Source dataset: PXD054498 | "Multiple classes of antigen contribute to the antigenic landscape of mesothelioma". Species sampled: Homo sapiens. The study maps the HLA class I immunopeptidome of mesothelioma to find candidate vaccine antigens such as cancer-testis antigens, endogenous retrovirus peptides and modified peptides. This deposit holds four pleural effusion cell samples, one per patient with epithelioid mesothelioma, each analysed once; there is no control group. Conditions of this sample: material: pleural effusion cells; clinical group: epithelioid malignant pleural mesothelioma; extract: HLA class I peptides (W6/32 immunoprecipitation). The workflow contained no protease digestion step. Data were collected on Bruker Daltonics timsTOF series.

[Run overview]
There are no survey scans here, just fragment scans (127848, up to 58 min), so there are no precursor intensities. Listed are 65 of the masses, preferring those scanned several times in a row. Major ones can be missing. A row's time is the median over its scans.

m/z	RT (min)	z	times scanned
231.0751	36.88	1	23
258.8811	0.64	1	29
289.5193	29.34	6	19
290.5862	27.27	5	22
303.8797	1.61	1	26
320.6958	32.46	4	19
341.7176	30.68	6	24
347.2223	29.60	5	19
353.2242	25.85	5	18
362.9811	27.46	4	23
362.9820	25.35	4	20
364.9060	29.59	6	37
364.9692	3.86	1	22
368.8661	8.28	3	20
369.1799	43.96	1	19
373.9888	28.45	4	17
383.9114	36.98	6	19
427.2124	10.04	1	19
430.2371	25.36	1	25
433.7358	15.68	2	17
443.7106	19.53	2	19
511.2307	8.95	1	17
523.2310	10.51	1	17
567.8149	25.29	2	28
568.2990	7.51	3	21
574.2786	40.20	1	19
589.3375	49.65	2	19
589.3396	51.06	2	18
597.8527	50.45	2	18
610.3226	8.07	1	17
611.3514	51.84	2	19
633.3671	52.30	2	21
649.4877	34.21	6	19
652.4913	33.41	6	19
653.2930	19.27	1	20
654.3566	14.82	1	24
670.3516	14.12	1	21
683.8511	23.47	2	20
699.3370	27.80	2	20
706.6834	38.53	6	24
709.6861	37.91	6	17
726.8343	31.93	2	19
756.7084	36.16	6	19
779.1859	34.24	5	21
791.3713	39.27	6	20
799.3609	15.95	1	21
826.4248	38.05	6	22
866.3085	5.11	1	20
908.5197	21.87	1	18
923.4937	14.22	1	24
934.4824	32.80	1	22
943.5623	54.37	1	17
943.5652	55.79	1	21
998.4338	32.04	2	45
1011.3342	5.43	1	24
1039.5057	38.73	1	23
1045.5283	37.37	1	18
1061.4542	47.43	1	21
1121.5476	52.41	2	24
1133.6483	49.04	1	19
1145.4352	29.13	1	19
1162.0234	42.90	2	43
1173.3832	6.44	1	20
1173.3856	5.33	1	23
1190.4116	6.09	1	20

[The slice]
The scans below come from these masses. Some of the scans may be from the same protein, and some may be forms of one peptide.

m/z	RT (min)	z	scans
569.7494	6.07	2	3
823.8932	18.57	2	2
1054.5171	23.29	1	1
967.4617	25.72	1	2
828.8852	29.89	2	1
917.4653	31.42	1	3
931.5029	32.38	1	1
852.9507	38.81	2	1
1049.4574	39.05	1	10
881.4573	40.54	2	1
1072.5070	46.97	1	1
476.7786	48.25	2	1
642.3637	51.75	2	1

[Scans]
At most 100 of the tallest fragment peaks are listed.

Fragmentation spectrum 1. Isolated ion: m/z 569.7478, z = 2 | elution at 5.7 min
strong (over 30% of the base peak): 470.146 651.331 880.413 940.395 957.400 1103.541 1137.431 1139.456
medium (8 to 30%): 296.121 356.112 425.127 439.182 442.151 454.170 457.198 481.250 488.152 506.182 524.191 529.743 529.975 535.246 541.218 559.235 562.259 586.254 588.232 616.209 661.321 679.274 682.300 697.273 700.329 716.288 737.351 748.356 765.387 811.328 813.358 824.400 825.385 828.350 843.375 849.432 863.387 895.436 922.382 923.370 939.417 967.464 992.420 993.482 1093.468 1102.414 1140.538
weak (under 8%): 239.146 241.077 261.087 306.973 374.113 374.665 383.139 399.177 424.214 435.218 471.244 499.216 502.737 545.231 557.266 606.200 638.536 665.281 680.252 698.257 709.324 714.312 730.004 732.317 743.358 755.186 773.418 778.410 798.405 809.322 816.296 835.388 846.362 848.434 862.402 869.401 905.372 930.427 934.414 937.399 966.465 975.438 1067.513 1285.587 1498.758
Proposed peptide: EEDNVQKNY [very high, 99%]
Protein: Protein EFR3 homolog A (EFR3A, Q14156)
Annotated peaks:
- 296.12: y2 +NY
- 424.21: y3 +K
- 651.33: y5 +VQ
- 765.39: y6 +N
- 880.41: y7 +D
- 374.11: b3 +EED
- 488.15: b4 +N
- 843.38: b7 +VQK
- 957.40: b8 +N
- 535.25: y4-NH3
- 748.36: y6-NH3
- 862.40: y7-H2O
- 863.39: y7-NH3
- 992.42: y8-NH3
- 241.08: b2-H2O
- 356.11: b3-H2O
- 470.15: b4-H2O
- 697.27: b6-H2O
- 698.26: b6-NH3
- 825.39: b7-H2O
- 939.42: b8-H2O
- 940.40: b8-NH3
- 457.20: internal DNVQ

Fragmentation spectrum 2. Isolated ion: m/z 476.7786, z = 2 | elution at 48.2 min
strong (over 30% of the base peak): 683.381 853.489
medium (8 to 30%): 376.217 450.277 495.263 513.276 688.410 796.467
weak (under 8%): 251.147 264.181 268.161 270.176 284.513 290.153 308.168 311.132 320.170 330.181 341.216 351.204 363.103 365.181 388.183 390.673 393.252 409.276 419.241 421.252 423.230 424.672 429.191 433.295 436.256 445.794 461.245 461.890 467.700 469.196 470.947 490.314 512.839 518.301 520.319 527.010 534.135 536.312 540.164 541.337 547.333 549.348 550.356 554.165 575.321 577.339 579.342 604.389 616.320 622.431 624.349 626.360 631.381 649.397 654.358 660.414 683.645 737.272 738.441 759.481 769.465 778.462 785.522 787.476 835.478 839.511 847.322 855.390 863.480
Proposed peptide: VGLGLHPLF [very high, 99%]
Protein: ATP-dependent RNA helicase DDX54 (DDX54, Q8TDD1)
Annotated peaks:
- 376.22: y3 +PLF
- 513.28: y4 +H
- 626.36: y5 +L
- 683.38: y6 +G
- 796.47: y7 +L
- 853.49: y8 +G
- 270.18: b3 +VGL
- 577.34: b6 +GLH
- 787.48: b8 +PL
- 495.26: y4-H2O
- 769.47: b8-H2O
- 549.35: a6
- 759.48: a8
- 251.15: internal LH
- 308.17: internal GLH
- 341.22: internal GLGL
- 421.25: internal LGLH

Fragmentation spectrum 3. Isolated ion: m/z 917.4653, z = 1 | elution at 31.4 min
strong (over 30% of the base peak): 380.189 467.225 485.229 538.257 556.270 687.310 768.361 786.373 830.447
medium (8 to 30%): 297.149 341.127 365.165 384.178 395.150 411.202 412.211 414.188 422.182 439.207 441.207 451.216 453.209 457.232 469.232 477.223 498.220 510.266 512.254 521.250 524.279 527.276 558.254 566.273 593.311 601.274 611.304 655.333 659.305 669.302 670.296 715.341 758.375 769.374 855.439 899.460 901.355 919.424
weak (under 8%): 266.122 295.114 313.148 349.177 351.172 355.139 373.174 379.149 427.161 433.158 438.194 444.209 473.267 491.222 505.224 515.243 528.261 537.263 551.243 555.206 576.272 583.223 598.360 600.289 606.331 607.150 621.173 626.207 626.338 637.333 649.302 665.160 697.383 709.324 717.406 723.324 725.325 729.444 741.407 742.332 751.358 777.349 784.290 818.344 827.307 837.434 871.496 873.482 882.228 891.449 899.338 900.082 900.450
Proposed peptide: SPQATAMVL [very high, 99%]
Protein: Protein furry homolog-like (FRYL, O94915)
Annotated peaks:
- 830.45: y8
- 313.15: b3 +SPQ
- 384.18: b4 +A
- 485.23: b5 +T
- 556.27: b6 +A
- 687.31: b7 +M
- 786.37: b8 +V
- 467.23: b5-H2O
- 538.26: b6-H2O
- 669.30: b7-H2O
- 670.30: b7-NH3
- 768.36: b8-H2O
- 457.23: a5
- 659.31: a7
- 758.38: a8
- 899.46: p-H2O
- 900.45: p-NH3
- 297.15: internal PQA
- 469.23: internal PQATA
- 769.37: b8-H2O 13C

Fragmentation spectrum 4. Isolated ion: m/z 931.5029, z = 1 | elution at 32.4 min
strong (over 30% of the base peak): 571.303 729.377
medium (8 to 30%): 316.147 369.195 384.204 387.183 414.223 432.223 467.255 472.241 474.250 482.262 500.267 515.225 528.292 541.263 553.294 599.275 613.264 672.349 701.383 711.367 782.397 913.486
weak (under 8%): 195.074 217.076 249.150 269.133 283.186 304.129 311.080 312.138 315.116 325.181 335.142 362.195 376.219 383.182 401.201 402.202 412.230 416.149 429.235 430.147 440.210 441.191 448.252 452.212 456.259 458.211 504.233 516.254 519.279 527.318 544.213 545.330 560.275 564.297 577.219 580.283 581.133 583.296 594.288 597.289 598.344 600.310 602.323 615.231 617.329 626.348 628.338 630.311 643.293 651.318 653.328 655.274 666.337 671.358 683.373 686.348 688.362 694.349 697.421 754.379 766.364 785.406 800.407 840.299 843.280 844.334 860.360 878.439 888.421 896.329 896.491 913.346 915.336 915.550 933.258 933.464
Proposed peptide: SEVALQTAL [very high, 99%]
Protein: Protein furry homolog-like (FRYL, O94915) (or a close relative)
Annotated peaks:
- 545.33: y5
- 217.08: b2 +SE
- 316.15: b3 +V
- 387.18: b4 +A
- 500.27: b5 +L
- 628.34: b6 +Q
- 729.38: b7 +T
- 800.41: b8 +A
- 414.22: y4-H2O
- 527.32: y5-H2O
- 528.29: y5-NH3
- 598.34: y6-H2O
- 697.42: y7-H2O
- 482.26: b5-H2O
- 711.37: b7-H2O
- 782.40: b8-H2O
- 701.38: a7
- 913.49: p-H2O

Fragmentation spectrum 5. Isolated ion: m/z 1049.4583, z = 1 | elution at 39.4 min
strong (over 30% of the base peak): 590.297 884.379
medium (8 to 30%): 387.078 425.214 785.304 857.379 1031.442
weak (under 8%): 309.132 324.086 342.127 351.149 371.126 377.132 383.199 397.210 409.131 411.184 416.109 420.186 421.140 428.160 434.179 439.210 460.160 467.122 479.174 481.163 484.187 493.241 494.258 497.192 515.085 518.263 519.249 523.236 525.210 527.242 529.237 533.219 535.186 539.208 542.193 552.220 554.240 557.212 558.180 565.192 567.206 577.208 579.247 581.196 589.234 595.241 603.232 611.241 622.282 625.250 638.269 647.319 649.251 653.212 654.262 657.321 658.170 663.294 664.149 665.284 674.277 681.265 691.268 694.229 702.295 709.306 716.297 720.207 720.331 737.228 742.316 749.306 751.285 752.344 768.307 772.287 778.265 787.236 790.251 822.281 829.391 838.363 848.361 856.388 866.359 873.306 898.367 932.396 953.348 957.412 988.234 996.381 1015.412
Proposed peptide: NTDEPPMVF [very high, 99%]
Protein: Ubiquitin carboxyl-terminal hydrolase 14 (USP14, P54578)
Annotated peaks:
- 493.24: y4
- 590.30: y5 +P
- 460.16: b4
- 557.21: b5 +P
- 654.26: b6 +P
- 785.30: b7 +M
- 884.38: b8 +V
- 539.21: b5-H2O
- 866.36: b8-H2O
- 1031.44: p-H2O
- 342.13: internal DEP
- 425.21: internal PPMV

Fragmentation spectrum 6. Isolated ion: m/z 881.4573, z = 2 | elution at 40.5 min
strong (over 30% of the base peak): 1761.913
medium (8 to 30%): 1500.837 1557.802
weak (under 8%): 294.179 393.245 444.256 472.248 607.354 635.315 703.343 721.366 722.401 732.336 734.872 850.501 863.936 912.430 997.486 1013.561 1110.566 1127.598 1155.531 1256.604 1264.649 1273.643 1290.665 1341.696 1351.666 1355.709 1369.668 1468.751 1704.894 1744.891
Proposed peptide: GFGPIYNYKDTIVFK [very high, 99%]
Protein: C4b-binding protein alpha chain (C4BPA, P04003)
Annotated peaks:
- 294.18: y2 +FK
- 393.25: y3 +V
- 722.40: y6 +DTI
- 850.50: y7 +K
- 1013.56: y8 +Y
- 1127.60: y9 +N
- 1290.67: y10 +Y
- 1557.80: y13 +GPI
- 1704.89: y14 +F
- 472.25: b5
- 635.32: b6 +Y
- 912.43: b8 +NY
- 1155.53: b10 +KD
- 1256.60: b11 +T
- 1369.67: b12 +I
- 1468.75: b13 +V
- 734.87: b13++
- 1110.57: y9-NH3
- 1273.64: y10-NH3
- 732.34: b7-NH3
- 1351.67: b12-H2O
- 444.26: a5
- 1761.91: p

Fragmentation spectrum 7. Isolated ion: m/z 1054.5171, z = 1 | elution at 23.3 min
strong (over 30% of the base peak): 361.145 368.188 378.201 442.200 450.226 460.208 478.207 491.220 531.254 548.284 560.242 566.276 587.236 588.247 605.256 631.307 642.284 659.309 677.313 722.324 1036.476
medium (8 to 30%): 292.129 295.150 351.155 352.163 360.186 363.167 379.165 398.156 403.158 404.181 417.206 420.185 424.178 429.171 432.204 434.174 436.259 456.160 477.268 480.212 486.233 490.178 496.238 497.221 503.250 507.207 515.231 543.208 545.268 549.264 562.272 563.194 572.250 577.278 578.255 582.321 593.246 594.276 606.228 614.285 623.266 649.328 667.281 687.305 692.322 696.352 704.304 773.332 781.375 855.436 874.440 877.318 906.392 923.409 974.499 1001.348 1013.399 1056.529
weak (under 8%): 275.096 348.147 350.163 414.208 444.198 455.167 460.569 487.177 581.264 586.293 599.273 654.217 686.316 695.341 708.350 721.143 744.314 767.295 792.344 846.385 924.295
Proposed peptide: AQYQSVPVY [very high, 99%]
Protein: Protein EFR3 homolog A (EFR3A, Q14156)
Annotated peaks:
- 378.20: y3 +PVY
- 477.27: y4 +V
- 855.44: y7 +YQS
- 363.17: b3 +AQY
- 491.22: b4 +Q
- 578.26: b5 +S
- 677.31: b6 +V
- 360.19: y3-H2O
- 560.24: b5-H2O
- 659.31: b6-H2O
- 649.33: a6
- 1036.48: p-H2O
- 361.15: internal YQS-H2O
- 379.17: internal YQS
- 420.19: internal QYQ

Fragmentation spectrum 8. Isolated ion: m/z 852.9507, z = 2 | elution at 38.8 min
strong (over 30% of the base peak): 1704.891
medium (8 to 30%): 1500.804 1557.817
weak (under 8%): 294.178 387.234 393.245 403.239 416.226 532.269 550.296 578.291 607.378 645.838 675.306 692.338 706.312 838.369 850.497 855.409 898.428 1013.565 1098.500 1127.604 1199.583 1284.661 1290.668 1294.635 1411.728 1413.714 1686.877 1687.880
Relative to scan 6, this peptide measures about 57.01 Da lighter. Recurring here: scan 6's y2, y3, y7, y8, y9, y10 and y13. Moved by the same mass: scan 6's b6 to 578.29 (b5 here), b8 to 855.41 (b7 here), b10 to 1098.50 (b9 here), b11 to 1199.58 (b10 here), b13 to 1411.73 (b12 here).
Proposed peptide: FGPIYNYKDTIVFK [very high, 99%]
Protein: C4b-binding protein alpha chain (C4BPA, P04003)
Annotated peaks:
- 294.18: y2 +FK
- 393.25: y3 +V
- 607.38: y5 +TI
- 850.50: y7 +KD
- 1013.57: y8 +Y
- 1127.60: y9 +N
- 1290.67: y10 +Y
- 645.84: y10++
- 1500.80: y12 +PI
- 1557.82: y13 +G
- 578.29: b5
- 692.34: b6 +N
- 855.41: b7 +Y
- 1098.50: b9 +KD
- 1199.58: b10 +T
- 1411.73: b12 +IV
- 675.31: b6-NH3
- 838.37: b7-NH3
- 1294.64: b11-H2O
- 550.30: a5
- 1704.89: p

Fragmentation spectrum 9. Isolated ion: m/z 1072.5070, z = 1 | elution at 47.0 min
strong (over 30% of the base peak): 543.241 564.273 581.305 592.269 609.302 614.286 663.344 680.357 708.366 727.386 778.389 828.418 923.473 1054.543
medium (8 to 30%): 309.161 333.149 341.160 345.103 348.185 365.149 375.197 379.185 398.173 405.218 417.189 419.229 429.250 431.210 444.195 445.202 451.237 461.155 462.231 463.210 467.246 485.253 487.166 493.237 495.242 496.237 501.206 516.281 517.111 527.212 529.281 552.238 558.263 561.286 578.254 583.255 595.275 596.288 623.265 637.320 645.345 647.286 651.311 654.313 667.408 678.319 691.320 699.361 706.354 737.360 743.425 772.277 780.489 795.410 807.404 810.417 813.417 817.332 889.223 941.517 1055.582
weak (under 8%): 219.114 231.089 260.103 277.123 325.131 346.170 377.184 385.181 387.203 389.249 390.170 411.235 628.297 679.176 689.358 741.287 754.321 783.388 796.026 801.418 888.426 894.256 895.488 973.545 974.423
Proposed peptide: AYLNFVSQM [very high, 99%]
Protein: Protein EFR3 homolog A (EFR3A, Q14156)
Annotated peaks:
- 365.15: y3 +SQM
- 348.19: b3 +AYL
- 462.23: b4 +N
- 609.30: b5 +F
- 708.37: b6 +V
- 795.41: b7 +S
- 923.47: b8 +Q
- 260.10: y2-H2O
- 445.20: b4-NH3
- 592.27: b5-NH3
- 691.32: b6-NH3
- 778.39: b7-NH3
- 581.31: a5
- 375.20: internal LNF

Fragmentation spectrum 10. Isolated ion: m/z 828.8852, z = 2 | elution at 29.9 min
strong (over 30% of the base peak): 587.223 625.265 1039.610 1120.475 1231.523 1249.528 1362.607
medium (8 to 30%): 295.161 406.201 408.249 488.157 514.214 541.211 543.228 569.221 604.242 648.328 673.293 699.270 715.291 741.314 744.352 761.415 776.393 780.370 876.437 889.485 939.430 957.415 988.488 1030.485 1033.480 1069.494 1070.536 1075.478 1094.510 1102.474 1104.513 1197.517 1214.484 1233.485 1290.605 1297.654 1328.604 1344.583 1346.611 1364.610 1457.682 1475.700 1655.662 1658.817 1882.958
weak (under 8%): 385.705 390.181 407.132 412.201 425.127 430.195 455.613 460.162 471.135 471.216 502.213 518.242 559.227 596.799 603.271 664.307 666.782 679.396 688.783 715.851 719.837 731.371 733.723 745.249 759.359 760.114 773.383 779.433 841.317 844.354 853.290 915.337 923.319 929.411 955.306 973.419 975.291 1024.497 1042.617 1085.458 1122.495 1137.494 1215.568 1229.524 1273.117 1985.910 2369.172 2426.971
Proposed peptide: EEDNVQKNYELLY [very high, 99%]
Protein: Protein EFR3 homolog A (EFR3A, Q14156)
Annotated peaks:
- 295.16: y2 +LY
- 408.25: y3 +L
- 1070.54: y8
- 488.16: b4
- 587.22: b5 +V
- 715.29: b6 +Q
- 957.42: b8 +KN
- 1120.48: b9 +Y
- 1249.53: b10 +E
- 625.27: b10++
- 1362.61: b11 +L
- 1475.70: b12 +L
- 471.14: b4-NH3
- 569.22: b5-H2O
- 939.43: b8-H2O
- 1102.47: b9-H2O
- 1231.52: b10-H2O
- 1344.58: b11-H2O
- 673.29: b11-NH3++
- 1457.68: b12-H2O
- 460.16: a4
- 559.23: a5
- 929.41: a8
- 406.20: internal KNY

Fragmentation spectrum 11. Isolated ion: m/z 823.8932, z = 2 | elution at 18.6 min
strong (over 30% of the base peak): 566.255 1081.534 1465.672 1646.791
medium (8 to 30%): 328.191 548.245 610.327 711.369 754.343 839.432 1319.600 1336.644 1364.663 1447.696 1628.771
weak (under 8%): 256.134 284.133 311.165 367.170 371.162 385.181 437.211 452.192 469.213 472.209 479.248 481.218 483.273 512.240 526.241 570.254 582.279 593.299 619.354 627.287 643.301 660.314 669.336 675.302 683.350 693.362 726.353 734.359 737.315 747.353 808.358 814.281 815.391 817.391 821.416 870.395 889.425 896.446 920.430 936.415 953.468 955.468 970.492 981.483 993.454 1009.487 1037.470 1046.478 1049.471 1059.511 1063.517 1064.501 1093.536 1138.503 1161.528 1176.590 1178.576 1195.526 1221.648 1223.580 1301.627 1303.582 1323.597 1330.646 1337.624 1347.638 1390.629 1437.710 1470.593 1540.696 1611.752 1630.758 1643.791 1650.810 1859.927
Proposed peptide: KQAPGQTQGGQPWTY [very high, 99%]
Protein: Myb-binding protein 1A (MYBBP1A, Q9BQG0)
Annotated peaks:
- 469.21: y3 +WTY
- 566.26: y4 +P
- 808.36: y7 +GGQ
- 936.42: y8 +Q
- 1037.47: y9 +T
- 1319.60: y12 +PGQ
- 1390.63: y13 +A
- 328.19: b3 +KQA
- 610.33: b6 +PGQ
- 711.37: b7 +T
- 839.43: b8 +Q
- 896.45: b9 +G
- 953.47: b10 +G
- 1081.53: b11 +Q
- 1178.58: b12 +P
- 1364.66: b13 +W
- 1465.67: b14 +T
- 548.25: y4-H2O
- 311.17: b3-NH3
- 593.30: b6-NH3
- 693.36: b7-H2O
- 821.42: b8-H2O
- 1063.52: b11-H2O
- 1064.50: b11-NH3
- 1161.53: b12-NH3
- 1347.64: b13-NH3
- 1447.70: b14-H2O
- 1437.71: a14
- 815.39: p-NH3++
- 1646.79: p
- 284.13: internal PW
- 367.17: internal PWT-H2O
- 371.16: internal QGGQ
- 385.18: internal PWT
- 512.24: internal PGQTQ

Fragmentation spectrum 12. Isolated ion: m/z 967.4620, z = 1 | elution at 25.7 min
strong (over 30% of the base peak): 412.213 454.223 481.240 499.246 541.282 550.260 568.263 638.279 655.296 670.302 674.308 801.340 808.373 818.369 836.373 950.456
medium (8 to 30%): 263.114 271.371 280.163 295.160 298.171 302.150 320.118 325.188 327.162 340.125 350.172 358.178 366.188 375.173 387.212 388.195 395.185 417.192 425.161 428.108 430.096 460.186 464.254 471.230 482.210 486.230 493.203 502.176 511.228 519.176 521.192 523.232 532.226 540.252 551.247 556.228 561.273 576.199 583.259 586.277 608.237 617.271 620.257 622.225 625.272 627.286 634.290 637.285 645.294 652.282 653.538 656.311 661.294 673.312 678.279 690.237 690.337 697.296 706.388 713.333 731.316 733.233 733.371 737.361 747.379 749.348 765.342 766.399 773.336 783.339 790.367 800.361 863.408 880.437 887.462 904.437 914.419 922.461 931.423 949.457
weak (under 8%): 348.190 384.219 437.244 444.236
Proposed peptide: SPINSSSYL [very high, 99%]
Protein: Protein furry homolog-like (FRYL, O94915)
Annotated peaks:
- 295.16: y2 +YL
- 670.30: y6
- 880.44: y8 +PI
- 298.17: b3 +SPI
- 412.21: b4 +N
- 499.25: b5 +S
- 586.28: b6 +S
- 673.31: b7 +S
- 836.37: b8 +Y
- 652.28: y6-H2O
- 863.41: y8-NH3
- 395.19: b4-NH3
- 481.24: b5-H2O
- 482.21: b5-NH3
- 568.26: b6-H2O
- 655.30: b7-H2O
- 818.37: b8-H2O
- 384.22: a4
- 808.37: a8
- 949.46: p-H2O
- 950.46: p-NH3
- 325.19: internal PIN
- 425.16: internal SSSY

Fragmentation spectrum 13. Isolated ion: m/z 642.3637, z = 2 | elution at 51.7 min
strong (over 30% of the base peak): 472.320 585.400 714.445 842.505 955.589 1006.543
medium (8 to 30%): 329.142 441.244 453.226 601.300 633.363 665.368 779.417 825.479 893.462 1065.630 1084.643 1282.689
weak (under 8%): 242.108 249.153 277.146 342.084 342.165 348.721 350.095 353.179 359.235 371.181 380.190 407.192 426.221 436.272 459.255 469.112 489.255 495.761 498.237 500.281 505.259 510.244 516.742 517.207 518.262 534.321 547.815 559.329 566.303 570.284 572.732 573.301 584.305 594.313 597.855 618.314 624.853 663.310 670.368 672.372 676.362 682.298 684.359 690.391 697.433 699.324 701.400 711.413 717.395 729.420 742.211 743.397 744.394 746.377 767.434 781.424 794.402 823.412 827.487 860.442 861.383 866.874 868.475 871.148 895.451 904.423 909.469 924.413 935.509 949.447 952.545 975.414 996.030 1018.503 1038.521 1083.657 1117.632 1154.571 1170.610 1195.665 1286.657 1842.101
Proposed peptide: AEQLQEIIARL [very high, 99%]
Protein: ATP-dependent RNA helicase DDX54 (DDX54, Q8TDD1)
Annotated peaks:
- 359.24: y3 +ARL
- 472.32: y4 +I
- 585.40: y5 +I
- 714.45: y6 +E
- 842.51: y7 +Q
- 955.59: y8 +L
- 1083.66: y9 +Q
- 329.14: b3 +AEQ
- 570.28: b5 +LQ
- 699.32: b6 +E
- 348.72: y6-H2O++
- 825.48: y7-NH3
- 1065.63: y9-H2O
- 1195.67: y10-NH3
- 682.30: b6-NH3
- 794.40: b7-H2O
- 633.36: p-H2O++

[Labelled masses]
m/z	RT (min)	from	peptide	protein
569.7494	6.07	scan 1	EEDNVQKNY	EFR3A
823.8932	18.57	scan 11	KQAPGQTQGGQPWTY	MYBBP1A
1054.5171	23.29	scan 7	AQYQSVPVY	EFR3A
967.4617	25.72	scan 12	SPINSSSYL	FRYL
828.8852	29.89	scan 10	EEDNVQKNYELLY	EFR3A
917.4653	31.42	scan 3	SPQATAMVL	FRYL
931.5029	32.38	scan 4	SEVALQTAL	FRYL (or a close relative)
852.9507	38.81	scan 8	FGPIYNYKDTIVFK	C4BPA
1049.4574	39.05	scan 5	NTDEPPMVF	USP14
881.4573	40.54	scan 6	GFGPIYNYKDTIVFK	C4BPA
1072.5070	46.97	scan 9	AYLNFVSQM	EFR3A
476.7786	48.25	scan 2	VGLGLHPLF	DDX54
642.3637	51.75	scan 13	AEQLQEIIARL	DDX54

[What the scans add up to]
- Scans 1, 7, 9 and 10: 4 peptides of Protein EFR3 homolog A (EFR3A, Q14156). These scans cover residues 540-552, 603-611 and 803-811 of its 821 residues.
- Scans 2 and 13: 2 peptides of ATP-dependent RNA helicase DDX54 (DDX54, Q8TDD1). These scans cover residues 258-268 and 540-548 of its 881 residues.
- Scans 3, 4 and 12: 3 peptides of Protein furry homolog-like (FRYL, O94915). These scans cover residues 1358-1366, 1810-1818 and 1923-1931 of its 3013 residues. 1 of the peptides could also come from a close relative.
- Scans 6 and 8: 2 peptides of C4b-binding protein alpha chain (C4BPA, P04003). These scans cover residues 252-266 of its 597 residues.